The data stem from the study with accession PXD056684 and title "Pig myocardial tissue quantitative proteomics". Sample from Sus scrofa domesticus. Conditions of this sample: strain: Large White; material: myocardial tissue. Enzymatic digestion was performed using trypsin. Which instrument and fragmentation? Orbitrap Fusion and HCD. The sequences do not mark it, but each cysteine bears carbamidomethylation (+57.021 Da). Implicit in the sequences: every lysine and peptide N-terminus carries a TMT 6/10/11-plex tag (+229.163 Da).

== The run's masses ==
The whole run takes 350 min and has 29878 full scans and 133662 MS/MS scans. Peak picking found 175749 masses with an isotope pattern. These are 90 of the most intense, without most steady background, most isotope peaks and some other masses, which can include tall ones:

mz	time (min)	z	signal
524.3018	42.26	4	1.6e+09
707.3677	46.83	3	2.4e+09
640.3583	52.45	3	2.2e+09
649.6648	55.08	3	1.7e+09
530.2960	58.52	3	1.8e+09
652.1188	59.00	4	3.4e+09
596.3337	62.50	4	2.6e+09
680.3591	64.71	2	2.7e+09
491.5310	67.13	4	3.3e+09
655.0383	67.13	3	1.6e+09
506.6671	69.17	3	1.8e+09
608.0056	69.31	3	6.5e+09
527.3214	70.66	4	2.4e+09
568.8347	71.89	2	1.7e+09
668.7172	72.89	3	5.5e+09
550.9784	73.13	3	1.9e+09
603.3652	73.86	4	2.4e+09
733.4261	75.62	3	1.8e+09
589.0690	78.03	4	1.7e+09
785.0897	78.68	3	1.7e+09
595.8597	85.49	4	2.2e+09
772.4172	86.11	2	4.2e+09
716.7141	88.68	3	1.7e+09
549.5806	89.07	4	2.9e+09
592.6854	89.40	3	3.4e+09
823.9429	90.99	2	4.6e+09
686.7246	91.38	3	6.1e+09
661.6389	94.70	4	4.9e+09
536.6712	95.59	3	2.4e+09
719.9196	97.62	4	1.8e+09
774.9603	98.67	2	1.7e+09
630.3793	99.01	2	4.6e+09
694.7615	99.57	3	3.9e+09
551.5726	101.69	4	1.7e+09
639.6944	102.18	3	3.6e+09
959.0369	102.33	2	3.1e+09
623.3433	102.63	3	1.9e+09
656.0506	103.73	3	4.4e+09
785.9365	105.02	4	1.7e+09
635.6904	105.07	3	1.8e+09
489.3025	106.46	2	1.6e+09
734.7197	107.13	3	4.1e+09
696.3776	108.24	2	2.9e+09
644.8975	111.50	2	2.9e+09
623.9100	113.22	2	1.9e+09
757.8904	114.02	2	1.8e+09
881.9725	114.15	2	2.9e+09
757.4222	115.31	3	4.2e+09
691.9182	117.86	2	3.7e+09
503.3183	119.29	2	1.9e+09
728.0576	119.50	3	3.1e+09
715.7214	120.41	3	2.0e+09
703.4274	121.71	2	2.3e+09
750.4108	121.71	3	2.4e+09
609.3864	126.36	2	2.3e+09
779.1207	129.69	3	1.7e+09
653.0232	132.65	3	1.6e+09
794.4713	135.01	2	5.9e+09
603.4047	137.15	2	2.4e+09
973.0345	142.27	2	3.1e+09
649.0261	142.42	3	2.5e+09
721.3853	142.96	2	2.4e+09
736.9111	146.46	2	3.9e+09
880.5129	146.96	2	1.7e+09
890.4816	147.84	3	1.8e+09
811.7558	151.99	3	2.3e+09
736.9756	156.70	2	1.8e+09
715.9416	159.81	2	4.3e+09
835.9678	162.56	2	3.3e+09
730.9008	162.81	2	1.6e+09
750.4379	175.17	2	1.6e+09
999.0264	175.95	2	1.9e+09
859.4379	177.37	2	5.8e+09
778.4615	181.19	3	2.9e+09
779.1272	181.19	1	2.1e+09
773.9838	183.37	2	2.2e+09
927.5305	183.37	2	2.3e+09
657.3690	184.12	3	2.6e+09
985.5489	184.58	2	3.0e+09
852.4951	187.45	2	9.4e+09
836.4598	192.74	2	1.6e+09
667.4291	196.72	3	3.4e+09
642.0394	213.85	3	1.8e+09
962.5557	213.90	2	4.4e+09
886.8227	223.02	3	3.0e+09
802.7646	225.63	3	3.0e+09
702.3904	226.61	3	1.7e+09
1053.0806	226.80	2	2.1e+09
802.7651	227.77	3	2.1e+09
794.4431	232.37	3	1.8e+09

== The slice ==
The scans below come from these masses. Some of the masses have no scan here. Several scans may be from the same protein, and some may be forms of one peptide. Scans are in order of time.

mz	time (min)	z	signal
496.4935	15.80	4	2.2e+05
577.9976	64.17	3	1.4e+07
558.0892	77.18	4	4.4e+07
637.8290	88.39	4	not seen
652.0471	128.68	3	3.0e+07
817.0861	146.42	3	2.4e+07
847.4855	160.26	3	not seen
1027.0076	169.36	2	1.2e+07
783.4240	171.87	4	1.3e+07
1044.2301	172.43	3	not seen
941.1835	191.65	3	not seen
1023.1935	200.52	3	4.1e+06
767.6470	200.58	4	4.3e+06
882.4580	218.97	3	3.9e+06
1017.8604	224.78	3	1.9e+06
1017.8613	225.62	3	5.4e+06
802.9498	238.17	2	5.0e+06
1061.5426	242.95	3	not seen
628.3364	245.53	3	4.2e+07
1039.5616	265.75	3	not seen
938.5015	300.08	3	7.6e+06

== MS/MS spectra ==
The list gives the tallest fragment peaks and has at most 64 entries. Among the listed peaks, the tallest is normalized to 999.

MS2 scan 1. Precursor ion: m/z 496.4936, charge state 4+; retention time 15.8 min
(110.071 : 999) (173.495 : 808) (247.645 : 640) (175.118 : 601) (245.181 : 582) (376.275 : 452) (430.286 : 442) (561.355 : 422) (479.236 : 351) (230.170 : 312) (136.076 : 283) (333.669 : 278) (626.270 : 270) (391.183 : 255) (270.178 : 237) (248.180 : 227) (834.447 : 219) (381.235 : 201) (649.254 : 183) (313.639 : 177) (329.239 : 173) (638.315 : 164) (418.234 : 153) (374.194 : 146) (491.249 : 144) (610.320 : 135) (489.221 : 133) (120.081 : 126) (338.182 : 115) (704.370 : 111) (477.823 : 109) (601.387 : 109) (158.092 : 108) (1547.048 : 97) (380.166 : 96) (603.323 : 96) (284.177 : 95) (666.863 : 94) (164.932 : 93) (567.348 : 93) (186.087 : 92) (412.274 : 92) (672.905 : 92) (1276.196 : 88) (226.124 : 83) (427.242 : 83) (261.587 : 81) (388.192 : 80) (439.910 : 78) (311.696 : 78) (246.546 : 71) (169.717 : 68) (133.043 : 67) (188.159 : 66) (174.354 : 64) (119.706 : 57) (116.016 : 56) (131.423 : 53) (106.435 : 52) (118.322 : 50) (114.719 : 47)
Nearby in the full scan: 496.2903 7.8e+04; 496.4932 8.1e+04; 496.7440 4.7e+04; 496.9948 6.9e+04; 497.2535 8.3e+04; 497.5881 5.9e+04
Fragment ions: imm H (110.071), imm Y (136.076), y1-NH3 (158.092), y1 (175.118), cleaved tag (230.170), y3++ (247.645), b3++ (284.177), b1 (329.239), y5++ (333.669), y6++ (391.183), b2-H2O (412.274), b6-H2O++ (418.234), b6++ (427.242), b2 (430.286), b3 (567.348)
Peptide call: VTHTGQAYDDGDYRR
Estimated probability: 0.99
Protein: NADH dehydrogenase [ubiquinone] iron-sulfur protein 6, mitochondrial (NDUFS6, A0A4X1THU2)

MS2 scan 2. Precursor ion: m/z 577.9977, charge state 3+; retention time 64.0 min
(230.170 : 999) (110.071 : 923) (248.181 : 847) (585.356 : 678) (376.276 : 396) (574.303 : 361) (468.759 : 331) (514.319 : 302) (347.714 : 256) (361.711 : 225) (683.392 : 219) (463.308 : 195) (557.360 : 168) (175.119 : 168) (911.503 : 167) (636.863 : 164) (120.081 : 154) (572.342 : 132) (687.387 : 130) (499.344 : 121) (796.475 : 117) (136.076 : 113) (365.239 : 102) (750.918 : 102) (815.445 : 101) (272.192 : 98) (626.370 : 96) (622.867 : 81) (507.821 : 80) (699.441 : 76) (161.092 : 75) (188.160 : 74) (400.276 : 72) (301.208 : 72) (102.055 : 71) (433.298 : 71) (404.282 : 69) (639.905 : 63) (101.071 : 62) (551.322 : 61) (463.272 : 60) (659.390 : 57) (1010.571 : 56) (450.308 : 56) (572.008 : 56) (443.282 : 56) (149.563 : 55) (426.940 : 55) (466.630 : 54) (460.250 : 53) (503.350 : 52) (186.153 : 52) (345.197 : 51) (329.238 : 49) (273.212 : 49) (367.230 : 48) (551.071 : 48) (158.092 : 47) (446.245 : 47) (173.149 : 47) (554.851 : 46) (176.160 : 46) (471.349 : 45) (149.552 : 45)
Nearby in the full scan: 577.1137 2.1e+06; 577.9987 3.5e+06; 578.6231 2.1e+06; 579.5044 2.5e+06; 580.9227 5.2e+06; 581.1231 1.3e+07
Fragment ions: imm H (110.071), imm Y (136.076), cleaved tag (230.170), a1 (273.212), b1 (301.208), b5++ (361.711), y1 (376.276), b2 (400.276), b7-NH3++ (460.250), y2 (463.308), b7++ (468.759), b3 (514.319), a4 (557.360), b4 (585.356), y3 (626.370), y4 (683.392), y5 (796.475), y6 (911.503), y7 (1010.571)
Peptide call: AVNAHVDLGYSK
Estimated probability: 0.99
Protein: Nipsnap homolog 3B (NIPSNAP3A, F1SP56)

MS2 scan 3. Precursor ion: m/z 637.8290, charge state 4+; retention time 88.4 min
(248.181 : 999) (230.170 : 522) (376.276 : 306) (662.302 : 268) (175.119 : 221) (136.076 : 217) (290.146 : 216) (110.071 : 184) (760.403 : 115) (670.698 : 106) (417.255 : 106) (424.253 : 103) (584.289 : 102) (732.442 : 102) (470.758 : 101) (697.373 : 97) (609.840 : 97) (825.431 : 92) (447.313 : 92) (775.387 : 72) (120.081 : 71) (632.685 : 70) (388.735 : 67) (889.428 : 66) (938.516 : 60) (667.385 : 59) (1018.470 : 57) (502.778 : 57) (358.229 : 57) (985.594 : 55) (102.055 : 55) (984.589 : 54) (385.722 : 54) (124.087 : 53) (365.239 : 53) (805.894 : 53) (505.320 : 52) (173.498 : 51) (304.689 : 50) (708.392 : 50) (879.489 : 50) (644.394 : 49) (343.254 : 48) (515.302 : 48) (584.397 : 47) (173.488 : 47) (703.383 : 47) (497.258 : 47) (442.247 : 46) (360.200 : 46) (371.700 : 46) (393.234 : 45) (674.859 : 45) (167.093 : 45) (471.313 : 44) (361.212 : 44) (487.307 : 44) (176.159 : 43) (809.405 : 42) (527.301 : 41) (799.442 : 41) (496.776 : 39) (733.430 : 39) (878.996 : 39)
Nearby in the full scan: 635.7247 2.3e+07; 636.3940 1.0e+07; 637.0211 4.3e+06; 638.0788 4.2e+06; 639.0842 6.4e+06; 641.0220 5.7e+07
Fragment ions: nothing assigned
Peptide call: no confident match

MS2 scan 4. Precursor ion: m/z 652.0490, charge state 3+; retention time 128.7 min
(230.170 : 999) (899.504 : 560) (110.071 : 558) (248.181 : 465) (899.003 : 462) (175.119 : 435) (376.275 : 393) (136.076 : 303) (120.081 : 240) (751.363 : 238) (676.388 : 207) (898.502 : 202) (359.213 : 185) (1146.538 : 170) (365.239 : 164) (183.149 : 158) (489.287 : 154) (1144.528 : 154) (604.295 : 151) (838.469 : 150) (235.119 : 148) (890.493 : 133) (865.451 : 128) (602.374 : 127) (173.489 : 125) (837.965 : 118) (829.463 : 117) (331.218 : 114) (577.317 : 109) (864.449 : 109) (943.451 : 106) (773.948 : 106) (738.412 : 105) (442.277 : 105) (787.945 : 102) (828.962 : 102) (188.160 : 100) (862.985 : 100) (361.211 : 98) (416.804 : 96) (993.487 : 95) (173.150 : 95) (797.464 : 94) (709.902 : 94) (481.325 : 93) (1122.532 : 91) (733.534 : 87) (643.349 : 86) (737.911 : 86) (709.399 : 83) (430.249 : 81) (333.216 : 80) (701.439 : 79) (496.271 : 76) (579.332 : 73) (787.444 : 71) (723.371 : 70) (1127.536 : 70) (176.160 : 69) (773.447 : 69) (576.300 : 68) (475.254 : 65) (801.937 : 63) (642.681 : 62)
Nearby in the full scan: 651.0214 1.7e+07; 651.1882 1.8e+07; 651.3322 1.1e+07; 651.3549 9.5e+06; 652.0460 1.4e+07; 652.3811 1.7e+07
Fragment ions: imm F (120.081), cleaved tag (230.170), a1 (333.216), b1 (361.211), y1 (376.275), y3++ (416.804), b2 (475.254), y4++ (481.325), a3 (576.300), b3 (604.295), a4 (723.371), y2 (733.534), b4 (751.363), y9++ (797.464), b5 (864.449), b6 (993.487), b7 (1122.532)
Peptide call: MNEFLEEVKK
Estimated probability: 0.99
Protein: Nipsnap homolog 3B (NIPSNAP3A, F1SP56)

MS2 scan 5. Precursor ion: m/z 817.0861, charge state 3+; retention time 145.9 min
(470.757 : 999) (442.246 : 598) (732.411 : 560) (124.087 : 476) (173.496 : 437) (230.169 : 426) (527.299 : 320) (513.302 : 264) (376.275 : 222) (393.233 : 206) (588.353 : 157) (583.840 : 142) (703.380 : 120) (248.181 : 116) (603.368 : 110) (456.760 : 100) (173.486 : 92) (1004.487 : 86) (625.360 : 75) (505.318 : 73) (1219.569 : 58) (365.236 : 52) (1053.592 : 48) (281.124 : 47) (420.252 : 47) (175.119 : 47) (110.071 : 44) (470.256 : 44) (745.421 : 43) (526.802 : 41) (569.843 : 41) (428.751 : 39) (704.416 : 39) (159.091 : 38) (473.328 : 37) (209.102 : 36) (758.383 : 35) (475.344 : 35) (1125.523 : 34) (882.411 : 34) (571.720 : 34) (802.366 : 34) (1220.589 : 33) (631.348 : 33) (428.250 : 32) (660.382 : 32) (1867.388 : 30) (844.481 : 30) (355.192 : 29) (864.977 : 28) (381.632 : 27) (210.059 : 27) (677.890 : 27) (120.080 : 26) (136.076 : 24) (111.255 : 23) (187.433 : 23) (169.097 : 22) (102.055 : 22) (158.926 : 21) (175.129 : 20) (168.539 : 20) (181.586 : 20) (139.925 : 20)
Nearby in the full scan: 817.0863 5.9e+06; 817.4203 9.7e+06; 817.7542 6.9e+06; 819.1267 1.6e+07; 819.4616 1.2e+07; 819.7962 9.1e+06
Fragment ions: nothing assigned
Peptide call: unassigned

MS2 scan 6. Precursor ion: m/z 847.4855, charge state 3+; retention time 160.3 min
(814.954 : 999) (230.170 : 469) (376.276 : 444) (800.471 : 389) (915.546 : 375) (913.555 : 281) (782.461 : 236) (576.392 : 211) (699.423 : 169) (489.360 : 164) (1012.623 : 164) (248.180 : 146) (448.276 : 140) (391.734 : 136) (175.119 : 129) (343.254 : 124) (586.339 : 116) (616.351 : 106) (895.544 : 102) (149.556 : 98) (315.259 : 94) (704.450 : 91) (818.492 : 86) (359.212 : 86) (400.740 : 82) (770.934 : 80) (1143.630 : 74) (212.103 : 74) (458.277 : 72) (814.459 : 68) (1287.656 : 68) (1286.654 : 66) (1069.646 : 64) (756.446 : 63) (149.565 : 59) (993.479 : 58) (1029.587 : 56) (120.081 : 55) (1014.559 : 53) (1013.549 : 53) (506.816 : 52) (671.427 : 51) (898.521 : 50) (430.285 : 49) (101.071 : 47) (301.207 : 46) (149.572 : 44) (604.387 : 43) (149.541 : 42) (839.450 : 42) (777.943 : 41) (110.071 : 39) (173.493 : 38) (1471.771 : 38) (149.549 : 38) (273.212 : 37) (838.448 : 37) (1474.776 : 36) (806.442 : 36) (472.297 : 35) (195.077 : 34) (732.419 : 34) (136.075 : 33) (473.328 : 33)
Fragment ions: imm Q (101.071), NP internal (212.103), cleaved tag (230.170), b1 (359.212), y1 (376.276), y6++ (458.277), b2 (472.297), y2 (489.360), y3 (576.392), b4 (586.339), a5 (671.427), b5 (699.423), y4 (704.450), b6-H2O (782.461), b6 (800.471), y13++ (814.459), y5 (818.492), b7-H2O (895.544), y6-NH3 (898.521), b7 (913.555), y6 (915.546), b8 (1012.623), y7 (1029.587), b9 (1069.646), y8 (1143.630)
Peptide call: ELGGITIVGSQINNPNQSIK
Estimated probability: 0.99
Protein: Armadillo repeat containing 10 (ARMC10, A0A4X1VD05)

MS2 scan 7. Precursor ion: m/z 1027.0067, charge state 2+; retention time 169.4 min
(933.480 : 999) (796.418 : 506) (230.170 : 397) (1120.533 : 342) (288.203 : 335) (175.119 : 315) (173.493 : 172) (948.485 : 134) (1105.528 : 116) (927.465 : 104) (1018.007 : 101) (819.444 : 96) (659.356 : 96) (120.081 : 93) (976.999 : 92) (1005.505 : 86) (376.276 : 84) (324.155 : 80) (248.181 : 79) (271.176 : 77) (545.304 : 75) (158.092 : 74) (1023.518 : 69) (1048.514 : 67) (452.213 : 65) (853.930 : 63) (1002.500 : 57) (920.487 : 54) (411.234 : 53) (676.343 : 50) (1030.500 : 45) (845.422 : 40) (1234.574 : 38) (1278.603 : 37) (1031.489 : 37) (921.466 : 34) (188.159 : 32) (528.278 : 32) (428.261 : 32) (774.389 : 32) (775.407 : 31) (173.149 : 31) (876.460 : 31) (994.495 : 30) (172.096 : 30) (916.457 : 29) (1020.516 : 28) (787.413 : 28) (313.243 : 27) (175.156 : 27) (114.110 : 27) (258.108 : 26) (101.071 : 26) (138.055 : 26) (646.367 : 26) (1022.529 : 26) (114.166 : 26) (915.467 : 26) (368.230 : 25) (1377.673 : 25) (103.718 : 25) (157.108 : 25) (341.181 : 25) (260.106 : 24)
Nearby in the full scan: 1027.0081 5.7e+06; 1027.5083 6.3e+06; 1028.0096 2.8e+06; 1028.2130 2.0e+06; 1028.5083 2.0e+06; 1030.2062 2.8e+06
Fragment ions: nothing assigned
Peptide call: no reliable match

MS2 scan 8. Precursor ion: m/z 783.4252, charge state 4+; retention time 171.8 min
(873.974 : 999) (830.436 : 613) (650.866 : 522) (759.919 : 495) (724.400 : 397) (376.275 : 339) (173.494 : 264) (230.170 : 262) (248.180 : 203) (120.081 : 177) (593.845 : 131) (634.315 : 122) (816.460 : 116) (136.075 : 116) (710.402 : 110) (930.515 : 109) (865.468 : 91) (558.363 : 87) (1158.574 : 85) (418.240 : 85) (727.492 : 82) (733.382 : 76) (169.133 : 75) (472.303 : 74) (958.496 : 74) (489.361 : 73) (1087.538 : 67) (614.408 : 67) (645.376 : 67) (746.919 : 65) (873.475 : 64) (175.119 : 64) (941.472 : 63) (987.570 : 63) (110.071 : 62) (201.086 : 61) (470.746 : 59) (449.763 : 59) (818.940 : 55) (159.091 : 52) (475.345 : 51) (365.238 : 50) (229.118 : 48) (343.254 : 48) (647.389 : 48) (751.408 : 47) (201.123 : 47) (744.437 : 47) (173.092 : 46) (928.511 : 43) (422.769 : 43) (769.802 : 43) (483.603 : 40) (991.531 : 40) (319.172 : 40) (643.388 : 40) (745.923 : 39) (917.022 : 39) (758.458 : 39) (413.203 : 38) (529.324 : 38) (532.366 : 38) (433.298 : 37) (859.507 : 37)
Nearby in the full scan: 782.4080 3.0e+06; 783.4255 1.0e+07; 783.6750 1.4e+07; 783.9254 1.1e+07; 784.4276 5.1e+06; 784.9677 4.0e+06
Fragment ions: imm F (120.081), AE-CO internal (173.092), y1 (175.119), AE internal (201.086), EV-CO internal (201.123), EV internal (229.118), cleaved tag (230.170), y3 (319.172), PVSE internal (413.203), y4 (418.240), b3++ (422.769), y9-H2O++ (470.746), b4++ (472.303), b5++ (529.324), b6++ (593.845), y6 (634.315), b7++ (650.866), b8++ (724.400), y7 (733.382), b9-NH3++ (751.408), b9++ (759.919), b10++ (816.460), y8 (830.436), b11-NH3++ (865.468), b11++ (873.974), b12++ (930.515), y9-NH3 (941.472), y9 (958.496), y10 (1087.538), y11 (1158.574)
Peptide call: QKEVNENFAIDLIAEQPVSEVGSR
Estimated probability: 0.99
Protein: NADH dehydrogenase [ubiquinone] iron-sulfur protein 6, mitochondrial (NDUFS6, A0A4X1THU2)

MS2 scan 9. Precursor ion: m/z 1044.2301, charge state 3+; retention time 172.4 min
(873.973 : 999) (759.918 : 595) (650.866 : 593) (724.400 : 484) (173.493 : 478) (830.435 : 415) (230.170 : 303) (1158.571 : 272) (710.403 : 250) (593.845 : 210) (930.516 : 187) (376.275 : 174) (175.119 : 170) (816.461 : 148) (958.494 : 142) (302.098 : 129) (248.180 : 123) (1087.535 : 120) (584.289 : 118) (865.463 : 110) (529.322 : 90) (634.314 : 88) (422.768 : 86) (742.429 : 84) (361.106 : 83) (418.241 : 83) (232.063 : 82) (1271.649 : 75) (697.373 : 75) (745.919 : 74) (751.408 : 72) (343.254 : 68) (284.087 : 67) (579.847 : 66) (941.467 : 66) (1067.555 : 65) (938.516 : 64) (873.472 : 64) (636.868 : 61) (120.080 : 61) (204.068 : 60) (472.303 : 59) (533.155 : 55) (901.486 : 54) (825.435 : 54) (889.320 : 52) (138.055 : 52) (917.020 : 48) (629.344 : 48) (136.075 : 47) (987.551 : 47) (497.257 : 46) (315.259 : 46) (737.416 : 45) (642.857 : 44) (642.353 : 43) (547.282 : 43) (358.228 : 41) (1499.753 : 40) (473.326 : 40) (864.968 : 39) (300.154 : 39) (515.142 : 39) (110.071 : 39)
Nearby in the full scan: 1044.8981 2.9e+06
Same neutral mass as scan 8, in a different charge state. Shared peaks include scan 8's b12++, y1, y4, y6, y8, y9, y10 and y11.
Fragment ions: imm F (120.080), y1 (175.119), cleaved tag (230.170), AID internal (300.154), b1 (358.228), y4 (418.241), b3++ (422.768), b4++ (472.303), b5++ (529.322), y5 (547.282), b6++ (593.845), y6 (634.314), b7-NH3++ (642.353), b7-NH3++ isotope (642.857), b7++ (650.866), b8++ (724.400), b9-NH3++ (751.408), b9++ (759.918), b10++ (816.461), y8 (830.435), b11-H2O++ (864.968), b11-NH3++ (865.463), b11++ (873.973), b12++ (930.516), y9-NH3 (941.467), y9 (958.494), y10 (1087.535), y11 (1158.571), y12 (1271.649)
Peptide call: QKEVNENFAIDLIAEQPVSEVGSR
Estimated probability: 0.99
Protein: NADH dehydrogenase [ubiquinone] iron-sulfur protein 6, mitochondrial (NDUFS6, A0A4X1THU2)

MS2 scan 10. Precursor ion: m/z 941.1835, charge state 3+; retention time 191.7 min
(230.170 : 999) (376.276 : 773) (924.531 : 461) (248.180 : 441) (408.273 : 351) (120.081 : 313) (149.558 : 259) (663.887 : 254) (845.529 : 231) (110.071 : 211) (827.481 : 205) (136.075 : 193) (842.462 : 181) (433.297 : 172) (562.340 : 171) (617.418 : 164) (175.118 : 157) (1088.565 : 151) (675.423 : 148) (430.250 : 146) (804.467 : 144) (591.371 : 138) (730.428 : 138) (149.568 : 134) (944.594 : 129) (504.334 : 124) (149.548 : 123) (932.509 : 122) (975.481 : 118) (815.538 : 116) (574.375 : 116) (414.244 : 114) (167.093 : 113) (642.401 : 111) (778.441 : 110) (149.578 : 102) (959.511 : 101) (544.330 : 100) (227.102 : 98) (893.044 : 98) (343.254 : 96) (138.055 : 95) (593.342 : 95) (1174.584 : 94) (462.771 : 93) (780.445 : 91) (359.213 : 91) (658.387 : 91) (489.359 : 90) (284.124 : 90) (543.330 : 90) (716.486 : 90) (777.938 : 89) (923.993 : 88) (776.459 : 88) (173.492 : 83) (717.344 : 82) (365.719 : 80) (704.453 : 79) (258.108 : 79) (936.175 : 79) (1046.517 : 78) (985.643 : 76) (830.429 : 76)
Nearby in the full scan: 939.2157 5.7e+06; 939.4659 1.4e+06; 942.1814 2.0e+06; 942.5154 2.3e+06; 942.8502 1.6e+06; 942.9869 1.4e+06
Fragment ions: cleaved tag (230.170), GAE internal (258.108), GPE internal (284.124), b1 (343.254), y5++ (365.719), y1 (376.276), y6++ (414.244), y7++ (462.771), y5 (730.428), y6 (827.481), y7 (924.531), b7 (975.481), b8 (1046.517), b9 (1174.584)
Peptide call: ISVEDSDAQLLTGPELPPPGAEK
Estimated probability: 0.85
Protein: Mitochondrial disaggregase (CLPB, A0A286ZU72)
Likely also present: EAIVTSEELGQDLEHVEVLQK [z=3] - b2 (430.250), y2 (504.334), b3 (543.330), y3 (617.418), b4 (642.401), y4 (716.486), y5 (845.529), y6 (944.594), b8 (1088.565)

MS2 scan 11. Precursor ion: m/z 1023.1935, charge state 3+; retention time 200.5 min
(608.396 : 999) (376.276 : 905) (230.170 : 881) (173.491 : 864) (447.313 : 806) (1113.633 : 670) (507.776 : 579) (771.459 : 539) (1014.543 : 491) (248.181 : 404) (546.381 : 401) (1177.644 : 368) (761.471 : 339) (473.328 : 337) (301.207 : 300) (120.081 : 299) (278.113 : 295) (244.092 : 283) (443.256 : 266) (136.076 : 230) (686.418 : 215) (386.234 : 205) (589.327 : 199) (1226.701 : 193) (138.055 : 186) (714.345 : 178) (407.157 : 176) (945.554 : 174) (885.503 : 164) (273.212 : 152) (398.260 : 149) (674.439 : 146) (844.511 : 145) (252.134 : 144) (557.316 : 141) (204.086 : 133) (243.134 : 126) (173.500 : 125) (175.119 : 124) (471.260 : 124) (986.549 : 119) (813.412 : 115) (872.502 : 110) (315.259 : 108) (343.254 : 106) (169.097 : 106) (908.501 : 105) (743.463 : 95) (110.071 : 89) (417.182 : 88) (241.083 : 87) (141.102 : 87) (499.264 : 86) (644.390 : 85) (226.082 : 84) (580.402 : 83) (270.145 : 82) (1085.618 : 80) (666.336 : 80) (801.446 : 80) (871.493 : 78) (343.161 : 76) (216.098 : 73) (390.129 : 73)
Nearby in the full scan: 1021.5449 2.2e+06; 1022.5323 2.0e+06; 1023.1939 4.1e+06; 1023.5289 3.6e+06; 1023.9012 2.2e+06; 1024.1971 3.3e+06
Fragment ions: imm F (120.081), imm Y (136.076), PA-CO internal (141.102), PA internal (169.097), SQ internal (216.098), NE-H2O internal (226.082), cleaved tag (230.170), LE internal (243.134), NE internal (244.092), TPA-H2O internal (252.134), TPA internal (270.145), a1 (273.212), YN internal (278.113), b1 (301.207), NEV internal (343.161), y1 (376.276), b2 (398.260), YNE internal (407.157), PATM[+15.9949] internal (417.182), y2 (447.313), PPIY internal (471.260), y3 (546.381), a4 (580.402), y9++ (589.327), b4 (608.396), y4 (674.439), PPIYNE internal (714.345), y5-H2O (743.463), y5 (761.471), b5 (771.459), y6-CH4SO (844.511), b6 (885.503), y6 (908.501), y7-CH4SO (945.554), a7 (986.549), b7 (1014.543), y9 (1177.644), b9 (1226.701)
Peptide call: APPIYNEVLEFDDGTPATM[+15.9949]SQVAK
Estimated probability: 0.98
Protein: Cytochrome c1, heme protein, mitochondrial (CYC1, A0A287AZF9)

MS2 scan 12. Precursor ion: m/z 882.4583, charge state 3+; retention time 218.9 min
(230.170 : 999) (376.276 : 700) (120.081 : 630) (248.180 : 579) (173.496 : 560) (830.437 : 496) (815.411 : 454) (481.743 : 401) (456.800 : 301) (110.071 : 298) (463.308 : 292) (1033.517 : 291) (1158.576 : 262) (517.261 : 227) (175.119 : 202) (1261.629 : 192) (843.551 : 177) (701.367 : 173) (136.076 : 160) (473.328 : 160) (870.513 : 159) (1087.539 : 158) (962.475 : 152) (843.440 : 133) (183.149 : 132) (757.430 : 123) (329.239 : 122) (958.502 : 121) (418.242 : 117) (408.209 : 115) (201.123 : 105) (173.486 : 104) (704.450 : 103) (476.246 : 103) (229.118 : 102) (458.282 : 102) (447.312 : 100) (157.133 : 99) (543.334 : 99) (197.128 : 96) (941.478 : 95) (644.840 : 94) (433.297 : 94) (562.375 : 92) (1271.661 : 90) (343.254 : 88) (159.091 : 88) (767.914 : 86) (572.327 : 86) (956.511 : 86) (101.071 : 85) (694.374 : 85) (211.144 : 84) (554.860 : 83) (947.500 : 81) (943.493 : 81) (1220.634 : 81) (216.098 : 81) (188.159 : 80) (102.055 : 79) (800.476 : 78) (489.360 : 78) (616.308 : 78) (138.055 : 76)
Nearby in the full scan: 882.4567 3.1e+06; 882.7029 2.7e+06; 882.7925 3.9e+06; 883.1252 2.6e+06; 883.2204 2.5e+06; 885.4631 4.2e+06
Relative to scan 9, the neutral mass is about 485.32 Da lighter. The peaks in common include scan 9's y1, y4, y8, y9, y10, y11 and y12.
Fragment ions: imm Q (101.071), imm E (102.055), imm F (120.081), y1 (175.119), cleaved tag (230.170), y4 (418.242), b2 (458.282), b3 (572.327), y6-H2O (616.308), b4 (701.367), b5 (815.411), y8 (830.437), y9-NH3 (941.478), y9 (958.502), b6 (962.475), b7 (1033.517), y10 (1087.539), y11 (1158.576), b9 (1261.629), y12 (1271.661)
Peptide call: EVNENFAIDLIAEQPVSEVGSR
Estimated probability: 0.95
Protein: NADH dehydrogenase [ubiquinone] iron-sulfur protein 6, mitochondrial (NDUFS6, A0A4X1THU2)

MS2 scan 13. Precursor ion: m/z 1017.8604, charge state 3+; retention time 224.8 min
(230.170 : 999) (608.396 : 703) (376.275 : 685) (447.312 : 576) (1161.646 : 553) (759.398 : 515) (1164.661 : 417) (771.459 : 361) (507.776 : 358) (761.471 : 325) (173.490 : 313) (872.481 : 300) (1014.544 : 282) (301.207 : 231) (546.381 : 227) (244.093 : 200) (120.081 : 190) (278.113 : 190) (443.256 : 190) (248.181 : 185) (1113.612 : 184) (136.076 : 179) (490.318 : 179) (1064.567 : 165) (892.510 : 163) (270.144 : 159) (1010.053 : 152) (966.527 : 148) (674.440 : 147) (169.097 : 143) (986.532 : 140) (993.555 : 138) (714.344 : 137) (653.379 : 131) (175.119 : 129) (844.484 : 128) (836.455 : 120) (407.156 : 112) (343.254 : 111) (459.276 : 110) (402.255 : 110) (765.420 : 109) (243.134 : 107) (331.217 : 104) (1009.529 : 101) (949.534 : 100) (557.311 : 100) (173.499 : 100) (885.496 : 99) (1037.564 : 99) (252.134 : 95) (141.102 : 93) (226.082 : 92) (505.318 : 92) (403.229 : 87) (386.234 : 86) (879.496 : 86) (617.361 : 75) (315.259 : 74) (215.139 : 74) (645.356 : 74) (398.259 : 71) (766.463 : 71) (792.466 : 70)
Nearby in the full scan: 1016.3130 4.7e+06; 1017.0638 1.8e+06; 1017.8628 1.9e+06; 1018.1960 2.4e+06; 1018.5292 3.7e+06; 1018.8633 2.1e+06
Compared with scan 11, the neutral mass is about 16.00 Da lighter. The peaks in common include scan 11's b5, b6, b7, y1, y2, y3, y4 and y5. Shifted by that mass: scan 11's y6 to 892.510, y9 to 1161.646.
Fragment ions: imm F (120.081), imm Y (136.076), cleaved tag (230.170), TPA-H2O internal (252.134), TPA internal (270.144), b1 (301.207), y1 (376.275), b2 (398.259), YNE internal (407.156), y2 (447.312), y3 (546.381), b4 (608.396), y4 (674.440), PPIYNE internal (714.344), y5 (761.471), b5 (771.459), b6 (885.496), y6 (892.510), y7 (993.555), b7 (1014.544), b8 (1113.612), y9 (1161.646)
Peptide call: APPIYNEVLEFDDGTPATMSQVAK
Estimated probability: 0.99
Protein: Cytochrome c1, heme protein, mitochondrial (CYC1, A0A287AZF9)

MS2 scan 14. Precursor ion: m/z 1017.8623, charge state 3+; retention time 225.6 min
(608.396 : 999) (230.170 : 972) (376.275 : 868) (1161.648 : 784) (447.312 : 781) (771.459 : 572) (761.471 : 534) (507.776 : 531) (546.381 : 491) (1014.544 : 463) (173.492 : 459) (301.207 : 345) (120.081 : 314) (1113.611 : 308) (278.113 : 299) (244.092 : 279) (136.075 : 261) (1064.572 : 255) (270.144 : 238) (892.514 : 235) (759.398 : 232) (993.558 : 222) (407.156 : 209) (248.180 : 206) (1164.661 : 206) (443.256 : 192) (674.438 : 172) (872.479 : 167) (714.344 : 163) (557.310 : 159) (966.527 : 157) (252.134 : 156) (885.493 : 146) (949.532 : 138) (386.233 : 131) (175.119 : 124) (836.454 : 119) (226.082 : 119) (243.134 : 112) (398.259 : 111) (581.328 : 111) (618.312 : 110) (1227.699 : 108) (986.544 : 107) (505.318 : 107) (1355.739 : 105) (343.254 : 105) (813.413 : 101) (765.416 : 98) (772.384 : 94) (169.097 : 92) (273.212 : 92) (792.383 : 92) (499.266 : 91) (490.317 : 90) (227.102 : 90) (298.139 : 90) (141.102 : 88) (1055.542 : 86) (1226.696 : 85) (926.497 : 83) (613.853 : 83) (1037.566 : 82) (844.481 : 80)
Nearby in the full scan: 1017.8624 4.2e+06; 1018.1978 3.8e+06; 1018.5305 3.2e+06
The same precursor as scan 13. Recurring here: scan 13's y1, y2, y3, y4, y5, y6, y7 and y9.
Fragment ions: imm F (120.081), imm Y (136.075), PA-CO internal (141.102), PA internal (169.097), NE-H2O internal (226.082), cleaved tag (230.170), LE internal (243.134), NE internal (244.092), TPA-H2O internal (252.134), TPA internal (270.144), a1 (273.212), YN internal (278.113), b1 (301.207), y1 (376.275), b2 (398.259), YNE internal (407.156), y2 (447.312), y3 (546.381), y9++ (581.328), b4 (608.396), y4 (674.438), PPIYNE internal (714.344), y5 (761.471), b5 (771.459), b6 (885.493), y6 (892.514), a7 (986.544), y7 (993.558), b7 (1014.544), b8 (1113.611), y9 (1161.648), b9 (1226.696), b9 isotope (1227.699), b10 (1355.739)
Peptide call: APPIYNEVLEFDDGTPATMSQVAK
Estimated probability: 0.99
Protein: Cytochrome c1, heme protein, mitochondrial (CYC1, A0A287AZF9)

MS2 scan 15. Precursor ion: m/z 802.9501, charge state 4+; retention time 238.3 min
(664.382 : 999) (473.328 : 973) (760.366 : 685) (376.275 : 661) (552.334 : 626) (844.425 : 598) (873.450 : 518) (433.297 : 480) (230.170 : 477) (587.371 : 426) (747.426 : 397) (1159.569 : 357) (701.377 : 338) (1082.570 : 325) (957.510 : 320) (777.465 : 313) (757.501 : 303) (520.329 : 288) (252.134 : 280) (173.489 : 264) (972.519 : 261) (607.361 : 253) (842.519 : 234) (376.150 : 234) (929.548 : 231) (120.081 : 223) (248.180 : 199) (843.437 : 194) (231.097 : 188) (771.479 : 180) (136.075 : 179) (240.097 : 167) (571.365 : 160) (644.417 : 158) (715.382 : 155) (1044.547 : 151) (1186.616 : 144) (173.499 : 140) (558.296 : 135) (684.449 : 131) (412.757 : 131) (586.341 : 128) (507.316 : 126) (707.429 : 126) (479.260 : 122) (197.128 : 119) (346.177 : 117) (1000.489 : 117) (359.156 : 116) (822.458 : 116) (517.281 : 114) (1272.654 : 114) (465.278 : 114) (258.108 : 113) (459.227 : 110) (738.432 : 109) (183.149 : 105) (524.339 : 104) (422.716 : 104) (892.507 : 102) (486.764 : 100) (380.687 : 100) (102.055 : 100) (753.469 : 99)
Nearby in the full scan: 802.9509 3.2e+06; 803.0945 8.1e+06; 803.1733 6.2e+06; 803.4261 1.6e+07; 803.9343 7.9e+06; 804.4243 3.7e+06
Fragment ions: nothing assigned
Peptide call: none found
Several fragments fit a peptide of similar m/z: TADQDLVVDVGQPLTM[+15.9949]VVPYDAYPK [z=4] - y1 (376.275), y2 (473.328), b3 (517.281), y4 (707.429), b5 (760.366), y5 (822.458), b6 (873.450), b7 (972.519), y7 (1082.570), b9 (1186.616)

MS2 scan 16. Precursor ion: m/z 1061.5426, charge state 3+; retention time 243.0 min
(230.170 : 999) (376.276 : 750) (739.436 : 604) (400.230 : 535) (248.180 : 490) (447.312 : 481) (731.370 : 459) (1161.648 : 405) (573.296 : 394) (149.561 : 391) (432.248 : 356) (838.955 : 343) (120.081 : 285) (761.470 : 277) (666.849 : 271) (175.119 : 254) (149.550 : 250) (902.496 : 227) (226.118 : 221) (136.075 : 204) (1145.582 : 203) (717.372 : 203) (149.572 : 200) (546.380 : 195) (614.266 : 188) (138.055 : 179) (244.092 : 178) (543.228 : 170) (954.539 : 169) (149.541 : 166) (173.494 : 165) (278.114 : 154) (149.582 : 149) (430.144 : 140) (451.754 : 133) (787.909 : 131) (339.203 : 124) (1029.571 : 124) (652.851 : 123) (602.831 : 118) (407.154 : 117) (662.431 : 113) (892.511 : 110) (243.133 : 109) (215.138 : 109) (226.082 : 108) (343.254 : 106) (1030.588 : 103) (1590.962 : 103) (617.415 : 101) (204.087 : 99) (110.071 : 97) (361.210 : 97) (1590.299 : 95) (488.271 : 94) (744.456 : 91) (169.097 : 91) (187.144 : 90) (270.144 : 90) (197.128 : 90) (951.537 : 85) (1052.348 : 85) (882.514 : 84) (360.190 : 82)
Against scan 14, this peptide measures about 131.04 Da heavier. Recurring here: scan 14's y1, y2, y3, y5, y6 and y9. Shifted by that mass: that scan's b1 to 432.248 (b2 here), b4 to 739.436 (b5 here), b5 to 902.496 (b6 here), b7 to 1145.582 (b8 here).
Fragment ions: imm F (120.081), imm Y (136.075), cleaved tag (230.170), TPA internal (270.144), b1 (361.210), y1 (376.276), YNE internal (407.154), b2 (432.248), y2 (447.312), y3 (546.380), b5 (739.436), y5 (761.470), y6 (892.511), b6 (902.496), b8 (1145.582), y9 (1161.648)
Peptide call: MAPPIYNEVLEFDDGTPATMSQVAK
Estimated probability: 0.90
Protein: Cytochrome c1, heme protein, mitochondrial (CYC1, A0A287AZF9)

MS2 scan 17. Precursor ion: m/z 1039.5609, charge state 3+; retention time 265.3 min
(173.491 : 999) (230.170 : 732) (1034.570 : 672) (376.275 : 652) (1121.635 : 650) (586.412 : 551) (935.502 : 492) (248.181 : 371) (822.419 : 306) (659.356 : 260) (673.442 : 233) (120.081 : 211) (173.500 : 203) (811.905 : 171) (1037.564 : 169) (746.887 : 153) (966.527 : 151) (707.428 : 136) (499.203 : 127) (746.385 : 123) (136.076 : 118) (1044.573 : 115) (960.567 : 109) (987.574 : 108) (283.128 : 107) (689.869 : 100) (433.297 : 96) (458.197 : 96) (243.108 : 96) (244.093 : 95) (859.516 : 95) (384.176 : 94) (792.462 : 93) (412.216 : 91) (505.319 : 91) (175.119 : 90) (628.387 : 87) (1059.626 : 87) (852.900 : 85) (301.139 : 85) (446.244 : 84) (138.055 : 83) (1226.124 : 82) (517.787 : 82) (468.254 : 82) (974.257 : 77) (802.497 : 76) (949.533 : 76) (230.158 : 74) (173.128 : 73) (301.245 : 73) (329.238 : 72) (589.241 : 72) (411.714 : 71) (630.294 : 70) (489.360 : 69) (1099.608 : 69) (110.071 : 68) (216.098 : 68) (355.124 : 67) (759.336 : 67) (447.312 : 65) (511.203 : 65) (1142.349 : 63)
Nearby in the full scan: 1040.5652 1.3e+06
Fragment ions: imm F (120.081), imm Y (136.076), cleaved tag (230.170), y1 (376.275), b2 (446.244), SQQN internal (458.197), y2 (489.360), y3 (586.412), b4 (659.356), y4 (673.442), b5 (822.419), b6 (935.502), b7 (1034.570), y8 (1121.635)
Peptide call: ESVNYLVSQQNMFLIPTSYSPLK
Estimated probability: 0.90
Protein: Nipsnap homolog 3B (NIPSNAP3A, F1SP56)

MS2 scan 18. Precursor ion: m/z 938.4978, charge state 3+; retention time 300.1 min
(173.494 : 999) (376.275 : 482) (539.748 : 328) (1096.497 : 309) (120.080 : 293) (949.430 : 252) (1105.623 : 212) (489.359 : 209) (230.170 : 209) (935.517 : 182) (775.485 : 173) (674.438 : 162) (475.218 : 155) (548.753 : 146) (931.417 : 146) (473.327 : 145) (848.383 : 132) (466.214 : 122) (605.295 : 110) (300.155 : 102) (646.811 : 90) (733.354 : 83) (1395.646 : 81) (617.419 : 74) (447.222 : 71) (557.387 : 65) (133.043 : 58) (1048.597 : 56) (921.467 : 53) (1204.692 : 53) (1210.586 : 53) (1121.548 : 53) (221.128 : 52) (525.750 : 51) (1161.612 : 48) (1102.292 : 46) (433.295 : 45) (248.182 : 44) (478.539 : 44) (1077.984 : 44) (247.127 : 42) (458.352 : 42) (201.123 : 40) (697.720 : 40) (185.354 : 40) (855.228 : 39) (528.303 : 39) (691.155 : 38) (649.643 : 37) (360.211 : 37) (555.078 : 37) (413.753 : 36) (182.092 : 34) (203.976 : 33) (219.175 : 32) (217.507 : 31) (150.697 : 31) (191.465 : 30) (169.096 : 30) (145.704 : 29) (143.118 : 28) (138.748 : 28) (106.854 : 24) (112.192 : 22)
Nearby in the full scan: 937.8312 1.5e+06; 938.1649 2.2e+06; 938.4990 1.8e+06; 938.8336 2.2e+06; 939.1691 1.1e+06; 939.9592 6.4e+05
Fragment ions: nothing assigned
Peptide call: no confident match

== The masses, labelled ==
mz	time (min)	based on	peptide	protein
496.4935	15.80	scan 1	VTHTGQAYDDGDYRR	NDUFS6
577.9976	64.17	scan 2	AVNAHVDLGYSK	NIPSNAP3A
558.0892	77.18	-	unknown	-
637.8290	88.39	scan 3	unknown	-
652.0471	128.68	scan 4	MNEFLEEVKK	NIPSNAP3A
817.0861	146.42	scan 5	unknown	-
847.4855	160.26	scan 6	ELGGITIVGSQINNPNQSIK	ARMC10
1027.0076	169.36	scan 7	unknown	-
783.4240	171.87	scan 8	QKEVNENFAIDLIAEQPVSEVGSR	NDUFS6
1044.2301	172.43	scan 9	QKEVNENFAIDLIAEQPVSEVGSR	NDUFS6
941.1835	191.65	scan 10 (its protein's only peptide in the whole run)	ISVEDSDAQLLTGPELPPPGAEK	CLPB (rests on one peptide)
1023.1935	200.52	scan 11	APPIYNEVLEFDDGTPATM[+15.9949]SQVAK	CYC1
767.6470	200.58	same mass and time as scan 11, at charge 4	APPIYNEVLEFDDGTPATM[+15.9949]SQVAK	CYC1
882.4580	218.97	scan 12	EVNENFAIDLIAEQPVSEVGSR	NDUFS6
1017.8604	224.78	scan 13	APPIYNEVLEFDDGTPATMSQVAK	CYC1
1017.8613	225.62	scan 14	APPIYNEVLEFDDGTPATMSQVAK	CYC1
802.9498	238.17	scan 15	unknown	-
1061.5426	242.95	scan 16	MAPPIYNEVLEFDDGTPATMSQVAK	CYC1
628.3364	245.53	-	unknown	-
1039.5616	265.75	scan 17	ESVNYLVSQQNMFLIPTSYSPLK	NIPSNAP3A
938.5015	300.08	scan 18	unknown	-

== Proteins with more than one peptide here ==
- Scans 1, 8, 9 and 12: 3 peptides of NADH dehydrogenase [ubiquinone] iron-sulfur protein 6, mitochondrial (NDUFS6, A0A4X1THU2). These scans cover residues 38-52 and 59-82 of its 123 residues.
- Scans 2, 4 and 17: 3 peptides of Nipsnap homolog 3B (NIPSNAP3A, F1SP56). These scans cover residues 49-58, 169-180 and 226-248 of its 248 residues.
- Scans 11, 13, 14 and 16: 2 peptides of Cytochrome c1, heme protein, mitochondrial (CYC1, A0A287AZF9). These scans cover residues 245-269 of its 326 residues.